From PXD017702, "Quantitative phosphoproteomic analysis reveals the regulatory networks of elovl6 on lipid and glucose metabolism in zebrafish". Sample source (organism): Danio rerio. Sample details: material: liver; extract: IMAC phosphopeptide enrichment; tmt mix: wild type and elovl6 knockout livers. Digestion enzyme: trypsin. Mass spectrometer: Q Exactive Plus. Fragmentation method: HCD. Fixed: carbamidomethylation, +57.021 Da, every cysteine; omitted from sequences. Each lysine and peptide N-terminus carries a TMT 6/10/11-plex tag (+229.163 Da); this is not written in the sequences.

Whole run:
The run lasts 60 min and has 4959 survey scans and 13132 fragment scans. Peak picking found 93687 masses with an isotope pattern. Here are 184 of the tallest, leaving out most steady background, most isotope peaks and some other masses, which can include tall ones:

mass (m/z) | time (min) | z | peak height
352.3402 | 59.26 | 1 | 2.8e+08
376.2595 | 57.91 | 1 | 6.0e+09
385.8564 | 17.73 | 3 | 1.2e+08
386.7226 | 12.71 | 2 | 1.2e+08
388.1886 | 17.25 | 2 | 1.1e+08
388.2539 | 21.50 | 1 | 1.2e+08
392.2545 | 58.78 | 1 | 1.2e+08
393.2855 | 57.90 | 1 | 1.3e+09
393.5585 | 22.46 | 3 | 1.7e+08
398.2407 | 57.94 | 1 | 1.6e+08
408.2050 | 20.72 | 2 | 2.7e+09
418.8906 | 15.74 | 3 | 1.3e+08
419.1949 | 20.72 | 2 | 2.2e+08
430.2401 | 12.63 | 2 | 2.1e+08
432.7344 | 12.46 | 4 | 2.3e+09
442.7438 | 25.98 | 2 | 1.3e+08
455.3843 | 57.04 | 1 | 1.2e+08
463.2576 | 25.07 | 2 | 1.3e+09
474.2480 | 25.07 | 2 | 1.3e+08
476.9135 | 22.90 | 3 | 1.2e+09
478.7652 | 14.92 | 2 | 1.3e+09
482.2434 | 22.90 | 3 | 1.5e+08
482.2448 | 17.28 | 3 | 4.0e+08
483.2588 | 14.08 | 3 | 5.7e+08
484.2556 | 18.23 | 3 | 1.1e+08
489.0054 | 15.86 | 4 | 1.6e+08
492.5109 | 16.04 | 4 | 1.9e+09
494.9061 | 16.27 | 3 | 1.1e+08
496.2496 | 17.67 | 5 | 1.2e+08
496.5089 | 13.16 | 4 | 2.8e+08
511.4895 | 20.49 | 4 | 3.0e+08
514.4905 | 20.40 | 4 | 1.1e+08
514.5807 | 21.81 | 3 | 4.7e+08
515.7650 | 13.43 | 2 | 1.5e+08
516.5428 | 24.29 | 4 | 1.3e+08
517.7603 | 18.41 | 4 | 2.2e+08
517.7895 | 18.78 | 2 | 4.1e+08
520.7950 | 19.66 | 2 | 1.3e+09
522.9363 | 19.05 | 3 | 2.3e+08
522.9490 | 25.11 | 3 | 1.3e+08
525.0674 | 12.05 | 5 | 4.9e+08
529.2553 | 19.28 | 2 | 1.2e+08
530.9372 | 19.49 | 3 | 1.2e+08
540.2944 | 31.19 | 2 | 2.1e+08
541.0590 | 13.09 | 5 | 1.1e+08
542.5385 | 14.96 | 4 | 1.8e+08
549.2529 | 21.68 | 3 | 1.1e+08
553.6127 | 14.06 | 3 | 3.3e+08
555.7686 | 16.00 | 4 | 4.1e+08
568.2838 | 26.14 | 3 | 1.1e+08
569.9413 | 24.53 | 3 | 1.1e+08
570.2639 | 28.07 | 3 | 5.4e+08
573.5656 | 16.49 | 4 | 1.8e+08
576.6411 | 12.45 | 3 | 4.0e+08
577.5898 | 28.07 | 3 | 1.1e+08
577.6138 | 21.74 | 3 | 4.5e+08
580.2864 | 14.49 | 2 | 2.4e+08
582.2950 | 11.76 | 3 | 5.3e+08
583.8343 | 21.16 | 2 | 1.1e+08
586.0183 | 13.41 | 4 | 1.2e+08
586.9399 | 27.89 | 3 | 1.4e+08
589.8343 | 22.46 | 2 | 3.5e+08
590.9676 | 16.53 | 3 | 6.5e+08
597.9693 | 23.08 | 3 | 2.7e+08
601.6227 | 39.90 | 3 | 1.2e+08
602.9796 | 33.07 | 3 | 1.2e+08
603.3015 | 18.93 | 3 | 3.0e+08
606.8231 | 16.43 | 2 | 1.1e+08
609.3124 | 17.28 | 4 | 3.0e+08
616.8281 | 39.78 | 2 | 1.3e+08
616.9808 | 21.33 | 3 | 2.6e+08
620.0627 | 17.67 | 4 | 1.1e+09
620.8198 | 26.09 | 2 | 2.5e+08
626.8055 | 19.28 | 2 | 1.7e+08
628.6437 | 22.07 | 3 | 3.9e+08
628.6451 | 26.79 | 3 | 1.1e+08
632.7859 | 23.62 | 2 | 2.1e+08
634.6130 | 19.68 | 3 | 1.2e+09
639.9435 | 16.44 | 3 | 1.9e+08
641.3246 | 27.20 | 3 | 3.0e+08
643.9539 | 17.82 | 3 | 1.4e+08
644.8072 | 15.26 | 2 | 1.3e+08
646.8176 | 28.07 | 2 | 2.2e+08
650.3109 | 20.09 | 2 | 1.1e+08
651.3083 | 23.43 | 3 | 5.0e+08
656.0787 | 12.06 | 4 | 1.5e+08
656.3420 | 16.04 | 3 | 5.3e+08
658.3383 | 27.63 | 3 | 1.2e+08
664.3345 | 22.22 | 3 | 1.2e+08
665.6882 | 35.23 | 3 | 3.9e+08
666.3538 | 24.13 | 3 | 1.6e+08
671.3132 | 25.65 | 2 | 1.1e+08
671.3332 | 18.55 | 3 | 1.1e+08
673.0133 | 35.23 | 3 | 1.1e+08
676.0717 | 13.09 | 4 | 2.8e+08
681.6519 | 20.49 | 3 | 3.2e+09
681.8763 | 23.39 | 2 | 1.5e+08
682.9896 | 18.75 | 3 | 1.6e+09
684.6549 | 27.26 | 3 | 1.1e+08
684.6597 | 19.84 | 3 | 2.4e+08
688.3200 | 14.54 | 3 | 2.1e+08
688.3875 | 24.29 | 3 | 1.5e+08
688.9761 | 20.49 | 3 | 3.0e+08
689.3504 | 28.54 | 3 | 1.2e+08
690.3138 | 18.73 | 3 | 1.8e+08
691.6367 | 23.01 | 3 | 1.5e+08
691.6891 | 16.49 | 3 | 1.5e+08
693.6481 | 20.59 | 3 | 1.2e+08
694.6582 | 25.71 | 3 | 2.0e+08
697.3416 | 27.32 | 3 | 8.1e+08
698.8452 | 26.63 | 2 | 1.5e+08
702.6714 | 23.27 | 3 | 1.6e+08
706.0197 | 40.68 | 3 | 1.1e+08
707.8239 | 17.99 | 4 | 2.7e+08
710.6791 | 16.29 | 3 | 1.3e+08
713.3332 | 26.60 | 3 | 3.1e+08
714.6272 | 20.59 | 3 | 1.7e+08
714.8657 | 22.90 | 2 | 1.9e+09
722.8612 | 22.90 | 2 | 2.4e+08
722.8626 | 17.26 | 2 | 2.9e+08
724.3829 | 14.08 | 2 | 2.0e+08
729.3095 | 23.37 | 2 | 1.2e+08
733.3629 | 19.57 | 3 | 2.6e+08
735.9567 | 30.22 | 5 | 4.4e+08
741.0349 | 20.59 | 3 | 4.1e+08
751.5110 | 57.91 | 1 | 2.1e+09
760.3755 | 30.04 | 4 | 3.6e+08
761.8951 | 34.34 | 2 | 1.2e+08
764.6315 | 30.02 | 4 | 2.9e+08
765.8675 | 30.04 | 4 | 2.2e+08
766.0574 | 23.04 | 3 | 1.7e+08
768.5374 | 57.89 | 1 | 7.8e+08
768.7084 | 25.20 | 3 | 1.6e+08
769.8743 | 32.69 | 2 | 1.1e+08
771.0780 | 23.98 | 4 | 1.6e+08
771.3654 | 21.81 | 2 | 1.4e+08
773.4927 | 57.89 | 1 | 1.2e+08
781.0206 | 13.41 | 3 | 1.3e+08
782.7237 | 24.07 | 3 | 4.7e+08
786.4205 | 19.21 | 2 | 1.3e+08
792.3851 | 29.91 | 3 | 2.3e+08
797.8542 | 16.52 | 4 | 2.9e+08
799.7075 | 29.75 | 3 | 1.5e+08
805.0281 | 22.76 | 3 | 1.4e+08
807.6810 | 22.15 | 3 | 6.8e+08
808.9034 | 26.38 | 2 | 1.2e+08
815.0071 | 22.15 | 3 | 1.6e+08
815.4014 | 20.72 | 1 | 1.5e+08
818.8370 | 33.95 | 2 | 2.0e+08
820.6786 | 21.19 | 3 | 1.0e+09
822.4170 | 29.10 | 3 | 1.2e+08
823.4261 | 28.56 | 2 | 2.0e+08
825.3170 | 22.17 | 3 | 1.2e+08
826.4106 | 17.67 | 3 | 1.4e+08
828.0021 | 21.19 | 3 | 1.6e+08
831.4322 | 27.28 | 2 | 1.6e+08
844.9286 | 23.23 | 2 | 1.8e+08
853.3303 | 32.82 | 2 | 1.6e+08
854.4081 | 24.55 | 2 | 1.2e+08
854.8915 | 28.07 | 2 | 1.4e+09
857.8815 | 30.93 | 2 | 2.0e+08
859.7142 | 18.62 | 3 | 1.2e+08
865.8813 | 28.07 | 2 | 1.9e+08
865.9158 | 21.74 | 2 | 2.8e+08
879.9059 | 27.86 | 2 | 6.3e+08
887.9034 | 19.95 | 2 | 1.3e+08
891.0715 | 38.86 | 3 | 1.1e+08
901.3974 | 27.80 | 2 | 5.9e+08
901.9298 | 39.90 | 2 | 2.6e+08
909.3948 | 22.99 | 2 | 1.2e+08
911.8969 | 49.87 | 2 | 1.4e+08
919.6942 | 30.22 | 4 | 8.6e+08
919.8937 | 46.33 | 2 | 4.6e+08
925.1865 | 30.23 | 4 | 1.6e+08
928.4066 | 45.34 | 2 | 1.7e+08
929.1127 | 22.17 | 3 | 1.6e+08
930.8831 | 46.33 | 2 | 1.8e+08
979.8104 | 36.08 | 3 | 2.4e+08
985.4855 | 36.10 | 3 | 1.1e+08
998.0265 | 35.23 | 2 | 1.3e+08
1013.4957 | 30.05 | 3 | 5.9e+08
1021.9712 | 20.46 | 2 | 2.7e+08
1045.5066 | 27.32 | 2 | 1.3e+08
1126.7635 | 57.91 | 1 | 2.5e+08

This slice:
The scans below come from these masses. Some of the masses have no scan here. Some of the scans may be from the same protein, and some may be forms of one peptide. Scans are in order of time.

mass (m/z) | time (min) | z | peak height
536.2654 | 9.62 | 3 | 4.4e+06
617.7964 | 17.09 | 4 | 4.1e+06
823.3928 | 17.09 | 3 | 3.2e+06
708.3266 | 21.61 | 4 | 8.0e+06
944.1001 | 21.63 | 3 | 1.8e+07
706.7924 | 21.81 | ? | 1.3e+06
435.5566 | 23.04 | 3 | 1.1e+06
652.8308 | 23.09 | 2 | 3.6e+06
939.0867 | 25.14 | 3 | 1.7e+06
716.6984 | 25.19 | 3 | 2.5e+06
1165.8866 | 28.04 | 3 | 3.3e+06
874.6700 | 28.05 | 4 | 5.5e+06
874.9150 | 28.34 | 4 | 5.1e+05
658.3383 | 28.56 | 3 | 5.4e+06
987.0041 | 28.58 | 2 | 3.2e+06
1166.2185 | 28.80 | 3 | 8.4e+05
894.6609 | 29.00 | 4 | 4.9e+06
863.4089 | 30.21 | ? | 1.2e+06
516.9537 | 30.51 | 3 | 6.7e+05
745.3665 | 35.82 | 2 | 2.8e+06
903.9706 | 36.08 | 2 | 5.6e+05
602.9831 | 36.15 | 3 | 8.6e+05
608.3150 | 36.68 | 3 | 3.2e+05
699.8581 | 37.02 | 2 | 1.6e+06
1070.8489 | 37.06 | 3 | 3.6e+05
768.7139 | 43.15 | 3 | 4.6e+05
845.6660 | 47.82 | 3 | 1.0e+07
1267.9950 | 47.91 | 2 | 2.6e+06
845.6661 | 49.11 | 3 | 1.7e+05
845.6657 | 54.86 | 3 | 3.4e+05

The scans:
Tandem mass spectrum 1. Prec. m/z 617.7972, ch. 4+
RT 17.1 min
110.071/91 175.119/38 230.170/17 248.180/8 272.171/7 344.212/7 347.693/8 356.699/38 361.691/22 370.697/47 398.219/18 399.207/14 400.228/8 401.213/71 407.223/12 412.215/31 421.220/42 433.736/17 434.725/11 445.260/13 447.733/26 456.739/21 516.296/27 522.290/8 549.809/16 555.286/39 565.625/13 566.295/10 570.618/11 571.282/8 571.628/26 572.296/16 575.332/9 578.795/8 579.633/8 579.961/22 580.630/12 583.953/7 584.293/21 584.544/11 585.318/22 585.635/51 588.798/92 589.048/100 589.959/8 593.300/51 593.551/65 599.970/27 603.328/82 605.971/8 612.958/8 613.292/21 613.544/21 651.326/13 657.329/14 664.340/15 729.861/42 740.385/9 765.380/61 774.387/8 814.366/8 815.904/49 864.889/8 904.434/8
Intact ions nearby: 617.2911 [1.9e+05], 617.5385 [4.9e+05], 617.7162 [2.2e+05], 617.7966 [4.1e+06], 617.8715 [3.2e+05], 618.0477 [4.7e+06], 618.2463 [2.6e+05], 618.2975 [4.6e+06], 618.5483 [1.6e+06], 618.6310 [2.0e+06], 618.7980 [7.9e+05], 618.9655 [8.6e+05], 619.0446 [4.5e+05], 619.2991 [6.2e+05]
Best candidate: NTASHTAMNDKADAT[Phospho]PER
Probability correct: 0.99
From: Solute carrier family 12 member 7 isoform X1 (slc12a7b, A0A8M2BA14)
Peak labels: 175.12: y1, 401.21: y3, 814.37: y12²⁺, 864.89: y13²⁺, 344.21: b1, 445.26: b2, 516.30: b3, 603.33: b4, 740.39: b5, 370.70: b5²⁺, 421.22: b6²⁺, 456.74: b7²⁺, 605.97: b13³⁺, 555.29: y5-H3PO4, 549.81: y8-H3PO4²⁺, 664.34: y10-H3PO4²⁺, 729.86: y11-H3PO4²⁺, 765.38: y12-H3PO4²⁺, 815.90: y13-H3PO4²⁺, 585.32: b4-H2O, 361.69: b5-H2O²⁺, 412.22: b6-H2O²⁺, 447.73: b7-H2O²⁺, 575.33: a4, 593.30: p-H3PO4⁴⁺, 613.29: p-H2O⁴⁺, 613.54: p-NH3⁴⁺, 110.07: H immonium, 230.17: tag ion, 593.55: p-H3PO4⁴⁺ iso1

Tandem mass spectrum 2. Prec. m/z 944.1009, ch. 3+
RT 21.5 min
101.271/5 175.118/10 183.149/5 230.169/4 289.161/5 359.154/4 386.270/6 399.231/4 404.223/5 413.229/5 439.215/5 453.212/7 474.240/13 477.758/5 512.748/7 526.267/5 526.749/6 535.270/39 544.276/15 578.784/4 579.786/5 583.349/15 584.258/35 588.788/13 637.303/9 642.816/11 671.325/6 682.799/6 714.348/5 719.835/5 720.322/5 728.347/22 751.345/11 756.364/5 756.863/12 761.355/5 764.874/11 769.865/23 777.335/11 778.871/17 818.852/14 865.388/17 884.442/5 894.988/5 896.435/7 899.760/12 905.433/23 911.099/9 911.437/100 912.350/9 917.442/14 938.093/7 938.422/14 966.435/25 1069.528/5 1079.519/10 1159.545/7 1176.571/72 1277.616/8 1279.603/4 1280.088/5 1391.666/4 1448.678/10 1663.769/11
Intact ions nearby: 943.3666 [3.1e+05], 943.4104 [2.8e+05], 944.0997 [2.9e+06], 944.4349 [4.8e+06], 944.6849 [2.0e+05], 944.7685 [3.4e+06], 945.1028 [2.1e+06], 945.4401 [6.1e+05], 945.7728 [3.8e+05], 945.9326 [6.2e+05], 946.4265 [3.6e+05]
Best candidate: RQS[Phospho]SHFDSQGNTPLTNNYGQNR
Probability correct: 0.80
Next best: RQSS[Phospho]HFDSQGNTPLTNNYGQNR (0.15)
From: Formin-binding protein 1a isoform X1 (fnbp1a, A0A8M3B4Q2)
Peak labels (top candidate): 175.12: y1, 289.16: y2, 474.24: y4, 637.30: y5, 751.35: y6, 865.39: y7, 966.44: y8, 1079.52: y9, 1176.57: y10, 588.79: y10²⁺, 1277.62: y11, 1391.67: y12, 1448.68: y13, 1663.77: y15, 386.27: b1, 453.21: b5²⁺, 526.75: b6²⁺, 584.26: b7²⁺, 777.34: b11²⁺, 1159.55: y10-NH3, 579.79: y10-H2O²⁺, 583.35: b3-H3PO4, 404.22: b5-H3PO4²⁺, 477.76: b6-H3PO4²⁺, 1069.53: b7-H3PO4, 535.27: b7-H3PO4²⁺, 578.78: b8-H3PO4²⁺, 642.82: b9-H3PO4²⁺, 682.80: b9-H2O²⁺, 671.33: b10-H3PO4²⁺, 728.35: b11-H3PO4²⁺, 778.87: b12-H3PO4²⁺, 818.85: b12-H2O²⁺, 1279.60: b21-H3PO4²⁺, 911.44: p-H3PO4³⁺, 938.09: p-H2O³⁺, 938.42: p-NH3³⁺, 230.17: tag ion

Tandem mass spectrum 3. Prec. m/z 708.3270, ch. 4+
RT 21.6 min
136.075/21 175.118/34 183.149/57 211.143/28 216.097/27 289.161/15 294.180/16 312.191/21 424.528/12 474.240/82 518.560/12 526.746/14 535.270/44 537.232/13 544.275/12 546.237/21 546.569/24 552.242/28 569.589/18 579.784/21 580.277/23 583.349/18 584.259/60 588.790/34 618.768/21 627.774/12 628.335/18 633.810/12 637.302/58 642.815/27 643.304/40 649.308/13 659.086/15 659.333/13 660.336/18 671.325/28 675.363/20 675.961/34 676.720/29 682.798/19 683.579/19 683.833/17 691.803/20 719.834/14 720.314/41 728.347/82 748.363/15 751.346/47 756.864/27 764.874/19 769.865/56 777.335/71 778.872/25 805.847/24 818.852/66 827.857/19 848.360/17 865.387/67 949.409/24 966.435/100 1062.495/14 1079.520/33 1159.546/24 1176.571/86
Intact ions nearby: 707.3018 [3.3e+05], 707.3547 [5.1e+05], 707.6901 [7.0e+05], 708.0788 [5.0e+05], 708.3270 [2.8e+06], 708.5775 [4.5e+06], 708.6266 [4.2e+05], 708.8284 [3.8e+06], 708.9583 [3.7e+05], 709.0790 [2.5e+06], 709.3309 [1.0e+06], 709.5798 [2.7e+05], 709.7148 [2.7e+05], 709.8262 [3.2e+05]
Best candidate: RQSS[Phospho]HFDSQGNTPLTNNYGQNR
Probability correct: 0.55
Next best: RQS[Phospho]SHFDSQGNTPLTNNYGQNR (0.40)
From: Formin-binding protein 1a isoform X1 (fnbp1a, A0A8M3B4Q2)
Peak labels (top candidate): 175.12: y1, 289.16: y2, 474.24: y4, 637.30: y5, 751.35: y6, 865.39: y7, 966.44: y8, 1079.52: y9, 1176.57: y10, 588.79: y10²⁺, 526.75: b6²⁺, 584.26: b7²⁺, 627.77: b8²⁺, 691.80: b9²⁺, 720.31: b10²⁺, 777.34: b11²⁺, 518.56: b11³⁺, 827.86: b12²⁺, 552.24: b12³⁺, 848.36: y7-NH3, 949.41: y8-NH3, 1062.50: y9-NH3, 1159.55: y10-NH3, 579.78: y10-H2O²⁺, 580.28: y10-NH3²⁺, 583.35: b3-H2O, 535.27: b7-H3PO4²⁺, 618.77: b8-H2O²⁺, 642.82: b9-H3PO4²⁺, 682.80: b9-H2O²⁺, 671.33: b10-H3PO4²⁺, 728.35: b11-H3PO4²⁺, 778.87: b12-H3PO4²⁺, 818.85: b12-H2O²⁺, 683.83: p-H3PO4⁴⁺, 183.15: int(PL-CO), 211.14: int(PL), 216.10: int(QS), 294.18: int(TPL-H2O), 312.19: int(TPL), 136.08: Y immonium

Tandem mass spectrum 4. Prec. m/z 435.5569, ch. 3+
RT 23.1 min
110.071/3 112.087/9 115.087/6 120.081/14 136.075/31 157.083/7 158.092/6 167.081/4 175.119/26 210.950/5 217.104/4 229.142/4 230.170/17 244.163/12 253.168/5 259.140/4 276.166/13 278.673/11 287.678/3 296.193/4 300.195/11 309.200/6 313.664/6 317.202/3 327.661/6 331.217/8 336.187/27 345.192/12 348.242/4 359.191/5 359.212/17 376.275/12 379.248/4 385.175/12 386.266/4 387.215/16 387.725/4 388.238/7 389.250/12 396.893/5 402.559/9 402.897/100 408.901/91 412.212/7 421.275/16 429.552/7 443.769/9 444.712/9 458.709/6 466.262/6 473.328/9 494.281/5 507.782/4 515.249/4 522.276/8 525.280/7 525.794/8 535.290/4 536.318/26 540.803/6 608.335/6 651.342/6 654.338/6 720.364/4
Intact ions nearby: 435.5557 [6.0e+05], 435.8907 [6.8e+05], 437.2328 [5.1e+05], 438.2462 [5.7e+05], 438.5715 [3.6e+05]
Best candidate: TRS[Phospho]DFLTR
Probability correct: 0.99
From: Unconventional myosin-IXAa (myo9aa, E7EZG2)
Peak labels: 175.12: y1, 276.17: y2, 389.25: y3, 536.32: y4, 651.34: y5, 331.22: b1, 244.16: b2²⁺, 327.66: b3²⁺, 385.18: b4²⁺, 458.71: b5²⁺, 515.25: b6²⁺, 158.09: y1-NH3, 259.14: y2-NH3, 720.36: y6-H3PO4, 278.67: b3-H3PO4²⁺, 336.19: b4-H3PO4²⁺, 466.26: b6-H3PO4²⁺, 402.90: p-H3PO4³⁺, 429.55: p-H2O³⁺, 112.09: R-NH3 immonium, 120.08: F immonium, 230.17: tag ion

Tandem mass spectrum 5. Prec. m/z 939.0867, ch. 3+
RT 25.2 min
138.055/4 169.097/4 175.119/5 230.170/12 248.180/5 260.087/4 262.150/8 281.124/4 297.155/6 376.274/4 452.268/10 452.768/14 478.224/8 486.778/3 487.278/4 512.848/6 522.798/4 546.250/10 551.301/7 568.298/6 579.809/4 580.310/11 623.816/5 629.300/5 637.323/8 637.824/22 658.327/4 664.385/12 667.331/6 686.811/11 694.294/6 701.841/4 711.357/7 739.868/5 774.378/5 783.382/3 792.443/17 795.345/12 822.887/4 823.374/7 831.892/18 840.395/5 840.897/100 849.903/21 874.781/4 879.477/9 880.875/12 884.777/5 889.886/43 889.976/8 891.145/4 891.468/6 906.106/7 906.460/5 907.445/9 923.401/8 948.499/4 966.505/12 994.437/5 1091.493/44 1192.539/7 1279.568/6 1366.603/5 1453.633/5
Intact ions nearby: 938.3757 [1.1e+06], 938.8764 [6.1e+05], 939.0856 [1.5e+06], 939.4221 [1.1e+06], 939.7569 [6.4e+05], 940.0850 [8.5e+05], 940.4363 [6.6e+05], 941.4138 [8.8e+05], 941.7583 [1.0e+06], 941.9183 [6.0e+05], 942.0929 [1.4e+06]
Best candidate: YSALQSSTS[Phospho]QSSSTPAQTSESESR
Probability correct: 0.65
Next best: YSALQSST[Phospho]SQSSSTPAQTSESESR (0.25)
From: Eukaryotic translation initiation factor 4 gamma, 3a (eif4g3a, A0A140LGN9)
Peak labels (top candidate): 175.12: y1, 262.15: y2, 478.22: y4, 694.29: y6, 795.35: y7, 923.40: y8, 994.44: y9, 1091.49: y10, 546.25: y10²⁺, 1192.54: y11, 1279.57: y12, 1366.60: y13, 1453.63: y14, 551.30: b3, 664.39: b4, 792.44: b5, 879.48: b6, 966.51: b7, 948.50: b7-H2O, 452.27: a2, 297.16: int(PAQ), 230.17: tag ion

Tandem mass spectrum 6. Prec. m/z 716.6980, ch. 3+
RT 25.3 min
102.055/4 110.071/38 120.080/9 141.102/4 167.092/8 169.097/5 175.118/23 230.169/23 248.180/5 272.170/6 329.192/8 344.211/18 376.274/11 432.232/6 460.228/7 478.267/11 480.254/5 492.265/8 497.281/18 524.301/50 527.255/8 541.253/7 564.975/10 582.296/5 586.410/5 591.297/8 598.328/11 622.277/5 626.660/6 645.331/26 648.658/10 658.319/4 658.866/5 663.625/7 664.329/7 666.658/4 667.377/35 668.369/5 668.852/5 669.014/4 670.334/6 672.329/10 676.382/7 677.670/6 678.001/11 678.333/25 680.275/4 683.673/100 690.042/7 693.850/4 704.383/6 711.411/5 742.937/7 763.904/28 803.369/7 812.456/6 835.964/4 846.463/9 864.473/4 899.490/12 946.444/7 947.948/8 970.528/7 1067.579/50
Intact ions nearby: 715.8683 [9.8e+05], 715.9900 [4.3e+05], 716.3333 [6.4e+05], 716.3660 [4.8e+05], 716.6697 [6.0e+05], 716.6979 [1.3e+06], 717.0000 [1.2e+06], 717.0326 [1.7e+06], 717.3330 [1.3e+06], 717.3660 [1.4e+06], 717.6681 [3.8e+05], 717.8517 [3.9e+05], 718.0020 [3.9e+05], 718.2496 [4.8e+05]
Best candidate: NPT[Phospho]PPAGHPASTLTPPAGR
Probability correct: 0.99
From: Eukaryotic translation initiation factor 4 gamma, 3a (eif4g3a, A0A140LGN9)
Peak labels: 175.12: y1, 497.28: y5, 598.33: y6, 711.41: y7, 812.46: y8, 899.49: y9, 970.53: y10, 1067.58: y11, 763.90: y16²⁺, 344.21: b1, 622.28: b3, 541.25: b8²⁺, 480.25: y5-NH3, 524.30: b3-H3PO4, 846.46: b7-H3PO4, 492.27: b8-H3PO4²⁺, 460.23: int(PPAGH), 110.07: H immonium, 230.17: tag ion

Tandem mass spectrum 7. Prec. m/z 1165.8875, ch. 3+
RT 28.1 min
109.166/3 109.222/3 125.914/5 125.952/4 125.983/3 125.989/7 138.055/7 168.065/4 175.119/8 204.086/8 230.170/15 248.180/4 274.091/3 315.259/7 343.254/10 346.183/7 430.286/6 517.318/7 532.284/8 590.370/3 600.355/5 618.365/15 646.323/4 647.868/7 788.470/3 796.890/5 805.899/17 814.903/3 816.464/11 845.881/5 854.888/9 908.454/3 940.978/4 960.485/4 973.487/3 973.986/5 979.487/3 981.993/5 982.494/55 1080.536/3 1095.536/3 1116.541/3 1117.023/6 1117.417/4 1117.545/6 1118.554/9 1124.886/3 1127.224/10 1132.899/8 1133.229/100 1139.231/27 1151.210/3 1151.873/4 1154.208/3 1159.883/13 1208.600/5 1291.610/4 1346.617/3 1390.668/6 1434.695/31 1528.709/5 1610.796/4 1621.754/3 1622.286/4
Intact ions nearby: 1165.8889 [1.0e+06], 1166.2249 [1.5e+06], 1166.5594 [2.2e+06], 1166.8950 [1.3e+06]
Best candidate: LSSTPTPPQRPSNCQT[Phospho]PEQTAYVNQTQR
Probability correct: 0.98
From: a variant or close relative of Eukaryotic translation initiation factor 4 gamma, 3a (eif4g3a, A0A140LGN9)
Peak labels: 175.12: y1, 532.28: y4, 646.32: y5, 908.45: y7, 979.49: y8, 1080.54: y9, 1208.60: y10, 1434.70: y12, 343.25: b1, 430.29: b2, 517.32: b3, 618.37: b4, 816.46: b6, 647.87: b10²⁺, 940.98: b15²⁺, 1291.61: y22-H3PO4²⁺, 1390.67: y24-H3PO4²⁺, 600.36: b4-H2O, 982.49: b16-H3PO4²⁺, 1095.54: b18-H3PO4²⁺, 315.26: a1, 590.37: a4, 788.47: a6, 1133.23: p-H3PO4³⁺, 1159.88: p-H2O³⁺, 230.17: tag ion

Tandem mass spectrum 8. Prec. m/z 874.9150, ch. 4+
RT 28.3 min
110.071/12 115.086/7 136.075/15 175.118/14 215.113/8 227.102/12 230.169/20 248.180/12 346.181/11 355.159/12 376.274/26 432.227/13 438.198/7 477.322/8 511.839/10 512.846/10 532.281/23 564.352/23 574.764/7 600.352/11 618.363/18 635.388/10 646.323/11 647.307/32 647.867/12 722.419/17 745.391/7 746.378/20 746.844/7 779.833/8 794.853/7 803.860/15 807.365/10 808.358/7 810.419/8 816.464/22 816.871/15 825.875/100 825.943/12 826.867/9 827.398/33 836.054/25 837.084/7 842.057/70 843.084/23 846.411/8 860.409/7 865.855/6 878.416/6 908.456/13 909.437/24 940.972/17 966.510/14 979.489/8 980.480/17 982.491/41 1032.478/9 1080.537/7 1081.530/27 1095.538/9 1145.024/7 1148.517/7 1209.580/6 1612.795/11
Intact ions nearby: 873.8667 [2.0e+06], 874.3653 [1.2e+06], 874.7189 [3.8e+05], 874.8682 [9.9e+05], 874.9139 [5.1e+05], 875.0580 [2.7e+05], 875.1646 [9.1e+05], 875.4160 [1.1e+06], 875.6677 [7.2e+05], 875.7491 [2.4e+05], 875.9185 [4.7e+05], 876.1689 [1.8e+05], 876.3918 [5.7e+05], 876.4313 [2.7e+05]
Against scan 7, this peptide measures about 0.99 Da heavier. The peaks in common include scan 7's b4, b6, b10²⁺, b15²⁺, y1 and y4. Moved by the same mass: scan 7's y5 to 647.31, y7 to 909.44, y8 to 980.48, y9 to 1081.53, y10 to 1209.58.
Best candidate: LSSTPTPPQRPSNCQT[Phospho]PEQTAYVN[Deamidated]QTQR
Probability correct: 0.75
Next best: LSSTPTPPQRPSNCQT[Phospho]PEQ[Deamidated]TAYVNQTQR (0.10)
From: a variant or close relative of Eukaryotic translation initiation factor 4 gamma, 3a (eif4g3a, A0A140LGN9)
Peak labels (top candidate): 175.12: y1, 532.28: y4, 647.31: y5, 746.38: y6, 909.44: y7, 980.48: y8, 1081.53: y9, 1209.58: y10, 618.36: b4, 816.46: b6, 647.87: b10²⁺, 940.97: b15²⁺, 600.35: b4-H2O, 982.49: b16-H3PO4²⁺, 1095.54: b18-H3PO4²⁺, 355.16: int(PEQ), 136.08: Y immonium, 230.17: tag ion

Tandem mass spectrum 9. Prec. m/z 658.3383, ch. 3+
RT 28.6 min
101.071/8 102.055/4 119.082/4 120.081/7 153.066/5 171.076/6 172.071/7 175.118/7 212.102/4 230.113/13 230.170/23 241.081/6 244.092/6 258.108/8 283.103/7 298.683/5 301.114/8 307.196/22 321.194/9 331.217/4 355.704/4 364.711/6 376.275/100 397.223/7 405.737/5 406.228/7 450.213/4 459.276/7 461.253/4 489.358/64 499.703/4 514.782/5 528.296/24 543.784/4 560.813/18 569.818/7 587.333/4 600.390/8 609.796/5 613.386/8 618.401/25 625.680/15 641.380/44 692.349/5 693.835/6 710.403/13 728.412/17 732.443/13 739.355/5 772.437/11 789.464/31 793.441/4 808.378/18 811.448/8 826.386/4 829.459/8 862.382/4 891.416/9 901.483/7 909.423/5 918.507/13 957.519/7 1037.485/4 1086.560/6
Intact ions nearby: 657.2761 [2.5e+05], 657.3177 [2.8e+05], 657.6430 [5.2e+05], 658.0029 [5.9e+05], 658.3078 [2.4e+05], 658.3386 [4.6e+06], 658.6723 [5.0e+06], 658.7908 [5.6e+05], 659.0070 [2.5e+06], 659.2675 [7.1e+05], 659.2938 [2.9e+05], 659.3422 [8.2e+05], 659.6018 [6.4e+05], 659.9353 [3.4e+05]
Best candidate: TQS[Phospho]LSTQEGNEIK
Probability correct: 0.99
From: Beta-2 adrenergic receptor (adrb2b, A0A8M1NCZ7)
Peak labels: 376.28: y1, 489.36: y2, 618.40: y3, 732.44: y4, 789.46: y5, 918.51: y6, 331.22: b1, 459.28: b2, 739.36: b4, 826.39: b5, 600.39: y3-H2O, 772.44: y5-NH3, 901.48: y6-NH3, 514.78: y7-H2O²⁺, 528.30: b3-H3PO4, 641.38: b4-H3PO4, 728.41: b5-H3PO4, 808.38: b5-H2O, 829.46: b6-H3PO4, 909.42: b6-H2O, 957.52: b7-H3PO4, 1037.49: b7-H2O, 1086.56: b8-H3PO4, 625.68: p-H3PO4³⁺, 172.07: int(GN), 212.10: int(TQ-H2O), 230.11: int(TQ), 244.09: int(NE), 258.11: int(QE), 283.10: int(EGN-H2O), 301.11: int(EGN), 101.07: Q immonium, 102.06: E immonium, 230.17: tag ion

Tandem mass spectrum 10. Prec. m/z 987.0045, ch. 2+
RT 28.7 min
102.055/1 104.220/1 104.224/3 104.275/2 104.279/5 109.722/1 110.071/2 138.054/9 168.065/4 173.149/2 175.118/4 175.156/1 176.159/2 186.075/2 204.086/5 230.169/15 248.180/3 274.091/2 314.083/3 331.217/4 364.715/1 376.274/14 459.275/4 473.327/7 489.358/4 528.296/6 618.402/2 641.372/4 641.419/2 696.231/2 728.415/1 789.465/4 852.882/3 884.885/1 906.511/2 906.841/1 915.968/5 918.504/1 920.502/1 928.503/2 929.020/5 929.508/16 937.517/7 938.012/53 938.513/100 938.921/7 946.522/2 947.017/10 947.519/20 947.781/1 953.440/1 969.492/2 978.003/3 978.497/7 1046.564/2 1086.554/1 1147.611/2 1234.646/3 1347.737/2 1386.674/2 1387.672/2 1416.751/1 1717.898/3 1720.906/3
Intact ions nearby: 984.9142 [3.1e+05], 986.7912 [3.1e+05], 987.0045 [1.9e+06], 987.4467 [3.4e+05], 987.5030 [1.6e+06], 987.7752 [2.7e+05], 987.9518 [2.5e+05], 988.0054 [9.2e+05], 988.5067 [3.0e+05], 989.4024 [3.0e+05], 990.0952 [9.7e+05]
Same neutral mass as scan 9, at another charge and at about the same time. Shared peaks include scan 9's b1, b2, y1, y2, y3, y5 and y6.
Best candidate: TQS[Phospho]LSTQEGNEIK
Probability correct: 0.99
From: Beta-2 adrenergic receptor (adrb2b, A0A8M1NCZ7)
Peak labels: 376.27: y1, 489.36: y2, 618.40: y3, 789.47: y5, 918.50: y6, 1046.56: y7, 1147.61: y8, 1234.65: y9, 1347.74: y10, 331.22: b1, 459.28: b2, 1416.75: y11-H3PO4, 528.30: b3-H3PO4, 728.42: b5-H3PO4, 1086.55: b8-H3PO4, 1386.67: b11-H3PO4, 938.01: p-H3PO4²⁺, 978.00: p-H2O²⁺, 102.06: E immonium, 230.17: tag ion, 938.51: p-H3PO4²⁺ iso1, 1387.67: b11-H3PO4 iso1

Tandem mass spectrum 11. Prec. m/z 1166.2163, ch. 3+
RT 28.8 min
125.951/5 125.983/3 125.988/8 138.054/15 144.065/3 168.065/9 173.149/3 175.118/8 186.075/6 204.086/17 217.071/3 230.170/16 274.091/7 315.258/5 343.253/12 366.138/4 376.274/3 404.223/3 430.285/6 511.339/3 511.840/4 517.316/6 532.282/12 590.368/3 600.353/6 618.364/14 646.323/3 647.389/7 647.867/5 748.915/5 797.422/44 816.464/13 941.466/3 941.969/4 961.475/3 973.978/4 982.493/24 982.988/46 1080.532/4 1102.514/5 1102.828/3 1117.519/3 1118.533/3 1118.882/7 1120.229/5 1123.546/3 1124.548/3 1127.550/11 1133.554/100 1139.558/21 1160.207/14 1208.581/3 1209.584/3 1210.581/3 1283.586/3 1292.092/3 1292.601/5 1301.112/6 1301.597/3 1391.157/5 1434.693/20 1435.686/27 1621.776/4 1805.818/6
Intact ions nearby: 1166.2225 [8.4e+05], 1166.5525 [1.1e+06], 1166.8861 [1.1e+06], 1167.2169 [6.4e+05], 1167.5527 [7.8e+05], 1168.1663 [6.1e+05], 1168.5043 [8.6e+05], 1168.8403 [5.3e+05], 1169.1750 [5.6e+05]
Compared with scan 7, the neutral mass is about 0.99 Da heavier. Recurring here: that scan's b4, b6, b10²⁺, y1, y4, y5, y9 and y12. Moved by the same mass, divided by the ion's charge: scan 7's b15²⁺ to 941.47.
Best candidate: LSSTPTPPQRPSN[Deamidated]CQT[Phospho]PEQTAYVNQTQR
Probability correct: 0.90
From: a variant or close relative of Eukaryotic translation initiation factor 4 gamma, 3a (eif4g3a, A0A140LGN9)
Peak labels: 175.12: y1, 404.22: y3, 532.28: y4, 646.32: y5, 1080.53: y9, 1434.69: y12, 343.25: b1, 430.29: b2, 517.32: b3, 618.36: b4, 816.46: b6, 647.87: b10²⁺, 797.42: b13²⁺, 941.47: b15²⁺, 961.48: y8-H2O, 1805.82: y15-H3PO4, 1292.09: y22-H3PO4²⁺, 1391.16: y24-H3PO4²⁺, 600.35: b4-H2O, 982.99: b16-H3PO4²⁺, 1210.58: b20-H3PO4²⁺, 315.26: a1, 590.37: a4, 1133.55: p-H3PO4³⁺, 1160.21: p-H2O³⁺, 230.17: tag ion, 941.97: b15²⁺ iso1, 1292.60: y22-H3PO4²⁺ iso1, 1435.69: y12 iso1

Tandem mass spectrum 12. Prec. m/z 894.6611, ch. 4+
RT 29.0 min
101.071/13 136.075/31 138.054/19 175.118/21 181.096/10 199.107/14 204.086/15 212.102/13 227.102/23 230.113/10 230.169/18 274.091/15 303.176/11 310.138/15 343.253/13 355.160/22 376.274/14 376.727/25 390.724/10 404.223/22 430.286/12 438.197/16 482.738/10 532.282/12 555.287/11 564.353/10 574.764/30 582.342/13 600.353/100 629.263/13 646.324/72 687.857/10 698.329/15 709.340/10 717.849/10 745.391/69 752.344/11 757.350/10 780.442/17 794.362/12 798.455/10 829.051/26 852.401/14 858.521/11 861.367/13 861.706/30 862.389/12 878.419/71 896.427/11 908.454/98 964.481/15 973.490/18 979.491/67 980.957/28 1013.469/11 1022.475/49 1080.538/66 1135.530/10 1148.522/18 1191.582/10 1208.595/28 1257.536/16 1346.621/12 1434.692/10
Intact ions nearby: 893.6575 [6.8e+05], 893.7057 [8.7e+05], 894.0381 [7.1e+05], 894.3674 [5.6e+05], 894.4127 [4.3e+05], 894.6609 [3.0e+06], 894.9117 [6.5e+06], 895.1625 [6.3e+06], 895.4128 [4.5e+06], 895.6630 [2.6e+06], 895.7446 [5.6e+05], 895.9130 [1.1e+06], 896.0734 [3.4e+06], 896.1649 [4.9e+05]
Best candidate: LSST[Phospho]PTPPQRPSNCQT[Phospho]PEQTAYVNQTQR
Probability correct: 0.45
Next best: LSS[Phospho]TPTPPQRPSNCQT[Phospho]PEQTAYVNQTQR (0.40); LSST[Phospho]PTPPQRPS[Phospho]NCQTPEQTAYVNQTQR (0.05)
From: a variant or close relative of Eukaryotic translation initiation factor 4 gamma, 3a (eif4g3a, A0A140LGN9)
Peak labels (top candidate): 175.12: y1, 303.18: y2, 404.22: y3, 532.28: y4, 646.32: y5, 745.39: y6, 908.45: y7, 979.49: y8, 1080.54: y9, 1208.60: y10, 1434.69: y12, 717.85: y12²⁺, 861.71: y21³⁺, 343.25: b1, 430.29: b2, 698.33: b4, 896.43: b6, 980.96: b15²⁺, 709.34: y12-NH3²⁺, 600.35: b4-H3PO4, 798.46: b6-H3PO4, 878.42: b6-H2O, 1022.48: b16-H3PO4²⁺, 1135.53: b18-H3PO4²⁺, 181.10: int(PT-H2O), 199.11: int(PT), 212.10: int(QT-H2O), 227.10: int(PE), 230.11: int(QT), 355.16: int(PEQ), 101.07: Q immonium, 136.08: Y immonium, 230.17: tag ion

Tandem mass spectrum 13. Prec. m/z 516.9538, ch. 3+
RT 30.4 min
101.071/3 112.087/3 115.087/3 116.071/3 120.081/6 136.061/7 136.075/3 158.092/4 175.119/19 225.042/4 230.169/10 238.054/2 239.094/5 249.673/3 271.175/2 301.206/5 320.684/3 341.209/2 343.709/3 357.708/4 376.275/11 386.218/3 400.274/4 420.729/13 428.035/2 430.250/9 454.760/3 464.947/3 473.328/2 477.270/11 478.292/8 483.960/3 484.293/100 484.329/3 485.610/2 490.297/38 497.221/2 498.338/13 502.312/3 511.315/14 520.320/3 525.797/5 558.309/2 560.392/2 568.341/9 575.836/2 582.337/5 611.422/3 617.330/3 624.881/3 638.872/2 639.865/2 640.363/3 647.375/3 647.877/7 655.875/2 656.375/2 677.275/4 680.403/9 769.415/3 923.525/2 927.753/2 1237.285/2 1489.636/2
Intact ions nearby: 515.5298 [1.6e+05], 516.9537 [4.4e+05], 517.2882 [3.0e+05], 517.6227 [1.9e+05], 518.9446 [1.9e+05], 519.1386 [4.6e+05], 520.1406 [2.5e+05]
Best candidate: AEQRGS[Phospho]LPILR
Probability correct: 0.99
From: Solute carrier family 12 member 7 isoform X1 (slc12a7b, A0A8M2BA14)
Peak labels: 175.12: y1, 498.34: y4, 249.67: y4²⁺, 611.42: y5, 301.21: b1, 430.25: b2, 558.31: b3, 357.71: b4²⁺, 386.22: b5²⁺, 158.09: y1-NH3, 271.18: y2-NH3, 511.32: y9-H3PO4²⁺, 575.84: y10-H3PO4²⁺, 420.73: b6-H3PO4²⁺, 477.27: b7-H3PO4²⁺, 525.80: b8-H3PO4²⁺, 582.34: b9-H3PO4²⁺, 484.29: p-H3PO4³⁺, 101.07: Q immonium, 112.09: R-NH3 immonium, 230.17: tag ion

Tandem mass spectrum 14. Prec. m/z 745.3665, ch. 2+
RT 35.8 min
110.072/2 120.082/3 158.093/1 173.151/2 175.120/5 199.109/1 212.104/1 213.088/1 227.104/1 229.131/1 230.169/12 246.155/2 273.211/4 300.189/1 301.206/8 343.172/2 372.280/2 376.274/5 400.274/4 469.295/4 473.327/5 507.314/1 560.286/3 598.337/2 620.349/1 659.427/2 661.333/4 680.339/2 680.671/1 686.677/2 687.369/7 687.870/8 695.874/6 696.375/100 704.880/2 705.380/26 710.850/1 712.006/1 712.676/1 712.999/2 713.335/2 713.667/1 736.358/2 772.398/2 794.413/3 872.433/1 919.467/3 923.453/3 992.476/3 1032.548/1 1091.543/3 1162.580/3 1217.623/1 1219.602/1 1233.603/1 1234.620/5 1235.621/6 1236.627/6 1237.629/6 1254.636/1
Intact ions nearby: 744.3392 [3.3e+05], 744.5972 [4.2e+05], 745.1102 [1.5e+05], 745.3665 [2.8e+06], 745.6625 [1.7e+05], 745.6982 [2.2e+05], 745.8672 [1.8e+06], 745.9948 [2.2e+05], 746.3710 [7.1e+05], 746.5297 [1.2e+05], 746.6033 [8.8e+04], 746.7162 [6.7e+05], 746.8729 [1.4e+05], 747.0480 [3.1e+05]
Best candidate: AVS[Phospho]ESSFLNAR
Probability correct: 0.99
From: Formin-binding protein 1a isoform X1 (fnbp1a, A0A8M3B4Q2)
Peak labels: 175.12: y1, 246.16: y2, 620.35: y5, 794.41: y7, 923.45: y8, 301.21: b1, 400.27: b2, 158.09: y1-NH3, 229.13: y2-NH3, 343.17: y3-NH3, 992.48: y9-H3PO4, 1091.54: y10-H3PO4, 469.30: b3-H3PO4, 598.34: b4-H3PO4, 772.40: b6-H3PO4, 919.47: b7-H3PO4, 1032.55: b8-H3PO4, 1217.62: b10-H3PO4, 273.21: a1, 372.28: a2, 696.38: p-H3PO4²⁺, 736.36: p-H2O²⁺, 120.08: F immonium, 230.17: tag ion

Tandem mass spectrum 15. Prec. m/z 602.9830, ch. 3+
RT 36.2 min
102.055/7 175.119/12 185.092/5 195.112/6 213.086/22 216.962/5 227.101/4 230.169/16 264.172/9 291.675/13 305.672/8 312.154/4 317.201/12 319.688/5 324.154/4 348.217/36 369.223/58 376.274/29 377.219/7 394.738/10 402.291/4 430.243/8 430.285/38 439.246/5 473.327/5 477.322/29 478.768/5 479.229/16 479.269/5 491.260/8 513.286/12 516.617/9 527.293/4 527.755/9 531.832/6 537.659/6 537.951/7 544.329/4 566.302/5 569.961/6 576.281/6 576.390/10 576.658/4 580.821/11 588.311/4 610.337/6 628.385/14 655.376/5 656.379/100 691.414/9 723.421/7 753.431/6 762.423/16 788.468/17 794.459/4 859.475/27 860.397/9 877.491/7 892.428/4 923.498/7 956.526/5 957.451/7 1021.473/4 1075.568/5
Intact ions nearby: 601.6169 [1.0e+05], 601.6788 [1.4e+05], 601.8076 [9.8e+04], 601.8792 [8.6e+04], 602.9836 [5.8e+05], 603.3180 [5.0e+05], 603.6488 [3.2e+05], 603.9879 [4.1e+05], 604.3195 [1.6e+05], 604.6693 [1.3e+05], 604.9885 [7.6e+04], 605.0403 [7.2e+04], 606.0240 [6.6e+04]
Best candidate: SLPEPPPPVGGT[Phospho]PPR
Probability correct: 0.99
From: Docking protein 1b (dok1b, Q6NY95)
Peak labels: 175.12: y1, 369.22: y3, 860.40: y8, 957.45: y9, 479.23: y9²⁺, 527.76: y10²⁺, 576.28: y11²⁺, 317.20: b1, 430.29: b2, 656.38: b4, 753.43: b5, 566.30: y6-H3PO4, 762.42: y8-H3PO4, 859.48: y9-H3PO4, 430.24: y9-H3PO4²⁺, 956.53: y10-H3PO4, 478.77: y10-H3PO4²⁺, 527.29: y11-H3PO4²⁺, 402.29: a2, 628.39: a4, 195.11: int(PP), 227.10: int(PE), 324.15: int(PEP), 102.06: E immonium, 230.17: tag ion, 479.27: y10-H3PO4²⁺ iso1

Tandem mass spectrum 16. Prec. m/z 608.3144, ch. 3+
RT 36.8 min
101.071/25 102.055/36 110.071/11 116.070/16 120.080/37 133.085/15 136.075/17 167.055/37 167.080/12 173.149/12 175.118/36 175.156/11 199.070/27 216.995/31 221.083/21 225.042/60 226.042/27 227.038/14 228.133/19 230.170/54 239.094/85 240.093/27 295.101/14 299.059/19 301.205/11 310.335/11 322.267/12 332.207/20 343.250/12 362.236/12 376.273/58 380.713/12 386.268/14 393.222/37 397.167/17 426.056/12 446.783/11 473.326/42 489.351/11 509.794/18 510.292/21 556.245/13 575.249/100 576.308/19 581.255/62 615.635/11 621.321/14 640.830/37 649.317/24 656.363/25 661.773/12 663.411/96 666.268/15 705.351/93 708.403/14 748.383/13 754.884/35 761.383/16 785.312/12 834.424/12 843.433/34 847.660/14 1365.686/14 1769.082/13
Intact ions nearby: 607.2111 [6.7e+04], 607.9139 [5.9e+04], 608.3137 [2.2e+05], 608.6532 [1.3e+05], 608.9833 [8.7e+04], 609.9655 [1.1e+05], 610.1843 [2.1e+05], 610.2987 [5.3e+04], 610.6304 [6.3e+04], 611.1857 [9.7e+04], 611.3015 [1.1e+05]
Best candidate: unidentified

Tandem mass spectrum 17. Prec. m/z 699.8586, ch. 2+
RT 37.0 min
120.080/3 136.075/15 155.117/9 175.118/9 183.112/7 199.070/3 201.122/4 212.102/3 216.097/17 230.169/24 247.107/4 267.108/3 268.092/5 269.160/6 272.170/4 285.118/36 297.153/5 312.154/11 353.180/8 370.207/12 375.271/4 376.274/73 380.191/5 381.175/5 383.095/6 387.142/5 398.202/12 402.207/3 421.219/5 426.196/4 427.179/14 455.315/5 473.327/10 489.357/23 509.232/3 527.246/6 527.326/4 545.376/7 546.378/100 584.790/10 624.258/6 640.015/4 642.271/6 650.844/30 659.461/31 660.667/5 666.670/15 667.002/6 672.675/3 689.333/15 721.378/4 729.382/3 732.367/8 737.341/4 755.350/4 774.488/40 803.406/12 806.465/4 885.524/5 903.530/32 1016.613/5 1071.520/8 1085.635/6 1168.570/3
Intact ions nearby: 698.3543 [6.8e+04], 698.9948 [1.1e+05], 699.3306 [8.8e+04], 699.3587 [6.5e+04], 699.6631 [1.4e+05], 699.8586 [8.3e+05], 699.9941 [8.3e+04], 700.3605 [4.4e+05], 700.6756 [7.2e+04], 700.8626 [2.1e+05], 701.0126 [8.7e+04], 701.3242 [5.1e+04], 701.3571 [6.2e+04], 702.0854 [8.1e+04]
Best candidate: no peptide assigned

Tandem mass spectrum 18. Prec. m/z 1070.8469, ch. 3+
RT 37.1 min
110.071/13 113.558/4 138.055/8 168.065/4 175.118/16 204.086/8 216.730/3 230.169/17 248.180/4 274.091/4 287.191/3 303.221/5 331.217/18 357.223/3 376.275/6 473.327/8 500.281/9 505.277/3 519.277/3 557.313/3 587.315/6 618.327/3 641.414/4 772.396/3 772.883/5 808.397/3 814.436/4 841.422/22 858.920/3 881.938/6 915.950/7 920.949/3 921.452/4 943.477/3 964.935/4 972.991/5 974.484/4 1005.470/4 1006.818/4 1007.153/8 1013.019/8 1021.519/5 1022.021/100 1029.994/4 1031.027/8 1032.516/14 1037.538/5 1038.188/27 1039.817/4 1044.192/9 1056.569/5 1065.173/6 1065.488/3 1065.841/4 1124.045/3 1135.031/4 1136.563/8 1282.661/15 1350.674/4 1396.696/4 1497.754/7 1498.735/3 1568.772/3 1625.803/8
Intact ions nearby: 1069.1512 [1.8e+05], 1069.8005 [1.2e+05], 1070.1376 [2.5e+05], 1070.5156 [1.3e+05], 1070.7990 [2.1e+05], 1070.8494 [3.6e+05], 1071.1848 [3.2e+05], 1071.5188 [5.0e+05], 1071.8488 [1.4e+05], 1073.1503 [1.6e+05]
Best candidate: TPEGSAS[Phospho]PVQGQHGATNPELENLSPLDR
Probability correct: 0.98
From: Mitochondrial import receptor subunit TOM70 (tomm70a, Q6PBY6)
Peak labels: 175.12: y1, 500.28: y4, 587.32: y5, 814.44: y7, 943.48: y8, 1056.57: y9, 1282.66: y11, 1396.70: y12, 1497.75: y13, 1568.77: y14, 1625.80: y15, 881.94: y16²⁺, 974.48: y18²⁺, 1136.56: y21²⁺, 331.22: b1, 557.31: b3, 772.40: b6, 964.94: b17²⁺, 1029.99: y19-NH3²⁺, 841.42: b7-H3PO4, 1037.54: b9-H3PO4, 1350.67: b12-H3PO4, 772.88: b14-H3PO4²⁺, 808.40: b15-H3PO4²⁺, 858.92: b16-H3PO4²⁺, 915.95: b17-H3PO4²⁺, 303.22: a1, 1038.19: p-H3PO4³⁺, 1065.17: p-NH3³⁺, 110.07: H immonium, 230.17: tag ion

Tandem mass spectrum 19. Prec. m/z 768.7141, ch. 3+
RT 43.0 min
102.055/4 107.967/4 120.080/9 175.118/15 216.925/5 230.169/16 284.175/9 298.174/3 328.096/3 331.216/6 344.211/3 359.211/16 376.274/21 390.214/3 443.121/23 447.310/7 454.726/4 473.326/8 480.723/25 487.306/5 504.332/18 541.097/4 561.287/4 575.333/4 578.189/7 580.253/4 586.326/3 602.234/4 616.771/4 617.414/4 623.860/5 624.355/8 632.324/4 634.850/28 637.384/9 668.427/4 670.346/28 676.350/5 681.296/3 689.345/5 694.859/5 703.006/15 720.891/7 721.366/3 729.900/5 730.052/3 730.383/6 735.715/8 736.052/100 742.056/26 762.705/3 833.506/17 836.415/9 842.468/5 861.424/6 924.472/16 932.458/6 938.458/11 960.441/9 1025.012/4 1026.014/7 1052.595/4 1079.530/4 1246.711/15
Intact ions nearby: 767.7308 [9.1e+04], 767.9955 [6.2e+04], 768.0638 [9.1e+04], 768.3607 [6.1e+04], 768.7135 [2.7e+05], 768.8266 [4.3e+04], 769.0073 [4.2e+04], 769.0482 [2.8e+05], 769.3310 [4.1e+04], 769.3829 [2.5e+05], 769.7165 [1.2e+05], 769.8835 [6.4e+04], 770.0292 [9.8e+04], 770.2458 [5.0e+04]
Best candidate: ETGDTGVM[Oxidation]VGYEDSLGAK with an M+1 precursor
Probability correct: 0.65
From: Uncharacterized protein znf526 (znf526, A0AA70RF73), if the peptide is right
Peak labels: 376.27: y1, 447.31: y2, 504.33: y3, 617.41: y4, 836.42: y14²⁺, 359.21: b1, 487.31: y3-NH3, 344.21: y5-NH3²⁺, 331.22: a1, 762.71: p-NH3³⁺, 102.06: E immonium, 230.17: tag ion

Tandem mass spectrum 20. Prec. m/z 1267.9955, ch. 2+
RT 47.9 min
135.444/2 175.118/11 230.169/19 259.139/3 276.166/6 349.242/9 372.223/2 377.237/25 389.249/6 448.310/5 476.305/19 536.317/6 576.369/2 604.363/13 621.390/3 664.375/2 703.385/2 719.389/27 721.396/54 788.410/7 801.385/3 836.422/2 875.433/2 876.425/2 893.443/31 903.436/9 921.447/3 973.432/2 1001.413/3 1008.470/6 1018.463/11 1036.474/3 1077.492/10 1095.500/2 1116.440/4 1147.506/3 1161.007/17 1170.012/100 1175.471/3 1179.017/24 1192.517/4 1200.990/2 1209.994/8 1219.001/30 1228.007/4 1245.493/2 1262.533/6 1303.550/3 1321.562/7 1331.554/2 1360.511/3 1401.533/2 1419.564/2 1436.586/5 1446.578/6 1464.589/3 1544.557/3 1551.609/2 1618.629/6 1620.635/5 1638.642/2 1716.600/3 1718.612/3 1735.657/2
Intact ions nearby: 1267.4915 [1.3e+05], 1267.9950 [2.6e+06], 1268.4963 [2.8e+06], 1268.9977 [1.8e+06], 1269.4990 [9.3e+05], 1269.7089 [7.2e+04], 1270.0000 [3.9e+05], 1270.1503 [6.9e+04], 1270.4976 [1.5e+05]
Best candidate: FVQDS[Phospho]DDEDS[Phospho]DGDGQFLTR
Probability correct: 0.99
From: Protein KRI1 homolog (kri1, Q6DRJ4)
Peak labels: 175.12: y1, 276.17: y2, 389.25: y3, 536.32: y4, 664.38: y5, 721.40: y6, 836.42: y7, 893.44: y8, 1008.47: y9, 1175.47: y10, 377.24: b1, 476.31: b2, 604.36: b3, 719.39: b4, 1001.41: b6, 1116.44: b7, 1245.49: b8, 1360.51: b9, 259.14: y2-NH3, 372.22: y3-NH3, 703.39: y6-H2O, 875.43: y8-H2O, 876.43: y8-NH3, 1077.49: y10-H3PO4, 1192.52: y11-H3PO4, 1321.56: y12-H3PO4, 1401.53: y12-H2O, 1436.59: y13-H3PO4, 1551.61: y14-H3PO4, 1718.61: y15-H3PO4, 788.41: b5-H3PO4, 903.44: b6-H3PO4, 1018.46: b7-H3PO4, 1147.51: b8-H3PO4, 1262.53: b9-H3PO4, 1544.56: b11-H3PO4, 1716.60: b13-H3PO4, 349.24: a1, 448.31: a2, 576.37: a3, 1219.00: p-H3PO4²⁺, 230.17: tag ion

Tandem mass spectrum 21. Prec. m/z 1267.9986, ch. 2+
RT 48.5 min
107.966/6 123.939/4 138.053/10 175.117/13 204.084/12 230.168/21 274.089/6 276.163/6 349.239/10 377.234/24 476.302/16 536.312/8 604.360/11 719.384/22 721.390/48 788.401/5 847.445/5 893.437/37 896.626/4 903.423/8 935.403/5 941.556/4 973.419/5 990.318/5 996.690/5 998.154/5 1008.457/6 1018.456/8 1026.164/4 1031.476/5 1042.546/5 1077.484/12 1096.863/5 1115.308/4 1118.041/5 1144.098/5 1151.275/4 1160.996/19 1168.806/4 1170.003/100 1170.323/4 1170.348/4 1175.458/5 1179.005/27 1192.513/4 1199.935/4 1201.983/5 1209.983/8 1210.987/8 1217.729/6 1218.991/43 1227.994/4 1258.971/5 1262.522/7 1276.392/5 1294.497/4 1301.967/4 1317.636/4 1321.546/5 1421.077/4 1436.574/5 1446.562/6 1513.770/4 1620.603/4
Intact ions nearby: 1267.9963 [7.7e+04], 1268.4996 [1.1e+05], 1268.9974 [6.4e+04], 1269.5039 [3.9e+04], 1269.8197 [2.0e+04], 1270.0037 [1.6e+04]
Same precursor as scan 20. Recurring here: scan 20's b4, y1, y2, y4, y6, y8, y9 and y10.
Best candidate: FVQDS[Phospho]DDEDS[Phospho]DGDGQFLTR
Probability correct: 0.99
From: Protein KRI1 homolog (kri1, Q6DRJ4)
Peak labels: 175.12: y1, 276.16: y2, 536.31: y4, 721.39: y6, 893.44: y8, 1008.46: y9, 1175.46: y10, 377.23: b1, 476.30: b2, 604.36: b3, 719.38: b4, 1077.48: y10-H3PO4, 1192.51: y11-H3PO4, 1321.55: y12-H3PO4, 1436.57: y13-H3PO4, 788.40: b5-H3PO4, 903.42: b6-H3PO4, 1018.46: b7-H3PO4, 1262.52: b9-H3PO4, 349.24: a1, 1218.99: p-H3PO4²⁺, 1258.97: p-H2O²⁺, 230.17: tag ion

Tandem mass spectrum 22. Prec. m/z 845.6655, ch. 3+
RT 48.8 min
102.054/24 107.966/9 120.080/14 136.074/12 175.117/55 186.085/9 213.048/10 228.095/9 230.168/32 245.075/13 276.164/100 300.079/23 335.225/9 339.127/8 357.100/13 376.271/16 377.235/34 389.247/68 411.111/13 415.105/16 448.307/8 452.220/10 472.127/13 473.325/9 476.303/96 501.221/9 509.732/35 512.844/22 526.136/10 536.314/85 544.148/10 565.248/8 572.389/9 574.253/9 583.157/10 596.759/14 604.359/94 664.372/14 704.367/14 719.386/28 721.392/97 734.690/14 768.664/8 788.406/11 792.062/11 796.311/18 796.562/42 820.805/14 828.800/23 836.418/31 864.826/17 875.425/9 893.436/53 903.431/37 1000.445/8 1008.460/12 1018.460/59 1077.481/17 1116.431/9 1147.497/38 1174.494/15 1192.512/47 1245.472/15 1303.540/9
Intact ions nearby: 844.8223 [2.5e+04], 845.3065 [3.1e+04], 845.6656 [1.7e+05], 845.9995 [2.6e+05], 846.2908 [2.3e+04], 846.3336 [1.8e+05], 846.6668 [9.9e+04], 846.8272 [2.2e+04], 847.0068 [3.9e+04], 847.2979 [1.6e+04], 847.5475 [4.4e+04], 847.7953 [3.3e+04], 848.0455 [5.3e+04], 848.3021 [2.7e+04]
The same neutral mass as scan 20, at another charge. Shared peaks include that scan's y2, y3, y4, y5, y6, y7, y8 and y9.
Best candidate: FVQDS[Phospho]DDEDS[Phospho]DGDGQFLTR
Probability correct: 0.99
From: Protein KRI1 homolog (kri1, Q6DRJ4)
Peak labels: 175.12: y1, 276.16: y2, 389.25: y3, 536.31: y4, 664.37: y5, 721.39: y6, 836.42: y7, 893.44: y8, 1008.46: y9, 377.24: b1, 476.30: b2, 604.36: b3, 719.39: b4, 1116.43: b7, 1245.47: b8, 704.37: y6-NH3, 875.43: y8-H2O, 1077.48: y10-H3PO4, 1192.51: y11-H3PO4, 596.76: y11-H3PO4²⁺, 788.41: b5-H3PO4, 903.43: b6-H3PO4, 1018.46: b7-H3PO4, 1147.50: b8-H3PO4, 448.31: a2, 186.09: int(GQ), 245.08: int(DE), 102.05: E immonium, 120.08: F immonium, 230.17: tag ion

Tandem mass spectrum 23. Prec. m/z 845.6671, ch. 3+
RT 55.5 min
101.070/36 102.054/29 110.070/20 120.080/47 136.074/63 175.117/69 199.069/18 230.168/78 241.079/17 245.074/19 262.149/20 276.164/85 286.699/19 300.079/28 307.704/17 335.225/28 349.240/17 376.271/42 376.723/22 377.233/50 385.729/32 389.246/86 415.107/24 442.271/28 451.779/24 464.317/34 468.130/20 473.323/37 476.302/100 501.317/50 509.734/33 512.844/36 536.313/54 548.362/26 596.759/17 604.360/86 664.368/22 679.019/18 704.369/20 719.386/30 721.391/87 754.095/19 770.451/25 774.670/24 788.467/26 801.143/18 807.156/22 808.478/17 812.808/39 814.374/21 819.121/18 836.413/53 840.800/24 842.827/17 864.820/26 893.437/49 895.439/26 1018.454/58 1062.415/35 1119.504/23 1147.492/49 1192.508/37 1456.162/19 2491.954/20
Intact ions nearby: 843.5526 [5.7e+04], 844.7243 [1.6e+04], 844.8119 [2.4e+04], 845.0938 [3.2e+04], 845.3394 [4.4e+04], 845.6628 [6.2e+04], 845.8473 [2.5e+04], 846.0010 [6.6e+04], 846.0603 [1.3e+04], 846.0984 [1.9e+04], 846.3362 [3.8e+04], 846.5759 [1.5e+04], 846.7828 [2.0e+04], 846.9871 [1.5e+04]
Same neutral mass as scan 20, at another charge, but 8 min later. The peaks in common include scan 20's y1, y2, y3, y4, y5, y6, y7 and y8.
Best candidate: FVQDS[Phospho]DDEDS[Phospho]DGDGQFLTR
Probability correct: 0.99
From: Protein KRI1 homolog (kri1, Q6DRJ4)
Peak labels: 175.12: y1, 276.16: y2, 389.25: y3, 536.31: y4, 664.37: y5, 721.39: y6, 836.41: y7, 893.44: y8, 377.23: b1, 476.30: b2, 604.36: b3, 719.39: b4, 704.37: y6-NH3, 1192.51: y11-H3PO4, 596.76: y11-H3PO4²⁺, 1018.45: b7-H3PO4, 1147.49: b8-H3PO4, 349.24: a1, 245.07: int(DE), 101.07: Q immonium, 102.05: E immonium, 120.08: F immonium, 230.17: tag ion

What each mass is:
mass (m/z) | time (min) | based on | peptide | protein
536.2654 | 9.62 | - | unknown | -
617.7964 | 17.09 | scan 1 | NTASHTAMNDKADAT[Phospho]PER | slc12a7b
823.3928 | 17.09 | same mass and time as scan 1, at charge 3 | NTASHTAMNDKADAT[Phospho]PER | slc12a7b
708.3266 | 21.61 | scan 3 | RQSS[Phospho]HFDSQGNTPLTNNYGQNR (site uncertain) | fnbp1a
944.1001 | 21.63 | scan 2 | RQS[Phospho]SHFDSQGNTPLTNNYGQNR (site uncertain) | fnbp1a
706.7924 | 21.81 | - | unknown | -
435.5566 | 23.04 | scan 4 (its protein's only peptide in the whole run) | TRS[Phospho]DFLTR | myo9aa (rests on one peptide)
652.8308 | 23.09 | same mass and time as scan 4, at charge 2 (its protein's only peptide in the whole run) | TRS[Phospho]DFLTR | myo9aa (rests on one peptide)
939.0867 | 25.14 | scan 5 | YSALQSSTS[Phospho]QSSSTPAQTSESESR (site uncertain) | eif4g3a
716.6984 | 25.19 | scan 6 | NPT[Phospho]PPAGHPASTLTPPAGR | eif4g3a
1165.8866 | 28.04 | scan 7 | LSSTPTPPQRPSNCQT[Phospho]PEQTAYVNQTQR | a variant or close relative of eif4g3a
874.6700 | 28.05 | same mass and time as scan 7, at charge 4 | LSSTPTPPQRPSNCQT[Phospho]PEQTAYVNQTQR | a variant or close relative of eif4g3a
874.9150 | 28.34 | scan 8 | LSSTPTPPQRPSNCQT[Phospho]PEQTAYVN[Deamidated]QTQR (uncertain) | a variant or close relative of eif4g3a
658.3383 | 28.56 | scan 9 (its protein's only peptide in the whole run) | TQS[Phospho]LSTQEGNEIK | adrb2b (rests on one peptide)
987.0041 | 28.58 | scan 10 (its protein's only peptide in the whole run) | TQS[Phospho]LSTQEGNEIK | adrb2b (rests on one peptide)
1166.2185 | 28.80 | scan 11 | LSSTPTPPQRPSN[Deamidated]CQT[Phospho]PEQTAYVNQTQR | a variant or close relative of eif4g3a
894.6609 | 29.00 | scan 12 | LSST[Phospho]PTPPQRPSNCQT[Phospho]PEQTAYVNQTQR (site uncertain) | a variant or close relative of eif4g3a
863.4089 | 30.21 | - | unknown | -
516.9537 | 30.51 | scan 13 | AEQRGS[Phospho]LPILR | slc12a7b
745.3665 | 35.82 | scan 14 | AVS[Phospho]ESSFLNAR | fnbp1a
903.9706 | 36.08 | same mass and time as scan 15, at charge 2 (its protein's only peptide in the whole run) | SLPEPPPPVGGT[Phospho]PPR | dok1b (rests on one peptide)
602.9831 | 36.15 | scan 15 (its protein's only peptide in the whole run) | SLPEPPPPVGGT[Phospho]PPR | dok1b (rests on one peptide)
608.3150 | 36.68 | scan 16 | unknown | -
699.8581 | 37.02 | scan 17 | unknown | -
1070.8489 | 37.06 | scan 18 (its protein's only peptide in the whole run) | TPEGSAS[Phospho]PVQGQHGATNPELENLSPLDR | tomm70a (rests on one peptide)
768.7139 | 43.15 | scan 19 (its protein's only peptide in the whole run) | ETGDTGVM[Oxidation]VGYEDSLGAK with an M+1 precursor (uncertain) | znf526, if the peptide is right (rests on one peptide)
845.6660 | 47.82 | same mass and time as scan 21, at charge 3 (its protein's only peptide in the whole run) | FVQDS[Phospho]DDEDS[Phospho]DGDGQFLTR | kri1 (rests on one peptide)
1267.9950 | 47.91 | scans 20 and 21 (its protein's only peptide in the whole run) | FVQDS[Phospho]DDEDS[Phospho]DGDGQFLTR | kri1 (rests on one peptide)
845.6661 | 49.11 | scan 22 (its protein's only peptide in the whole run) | FVQDS[Phospho]DDEDS[Phospho]DGDGQFLTR | kri1 (rests on one peptide)
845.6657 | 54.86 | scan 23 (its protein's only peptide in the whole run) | FVQDS[Phospho]DDEDS[Phospho]DGDGQFLTR | kri1 (rests on one peptide)

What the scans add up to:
- Scans 1 and 13: 2 peptides of Solute carrier family 12 member 7 isoform X1 (slc12a7b, A0A8M2BA14). These scans cover residues 36-46 and 1008-1025 of its 1138 residues.
- Scans 2, 3 and 14: 2 peptides of Formin-binding protein 1a isoform X1 (fnbp1a, A0A8M3B4Q2). These scans cover residues 316-326 and 512-533 of its 641 residues.
- Scans 5, 6, 7, 8, 11 and 12: 3 peptides of Eukaryotic translation initiation factor 4 gamma, 3a (eif4g3a, A0A140LGN9) or of its close relatives.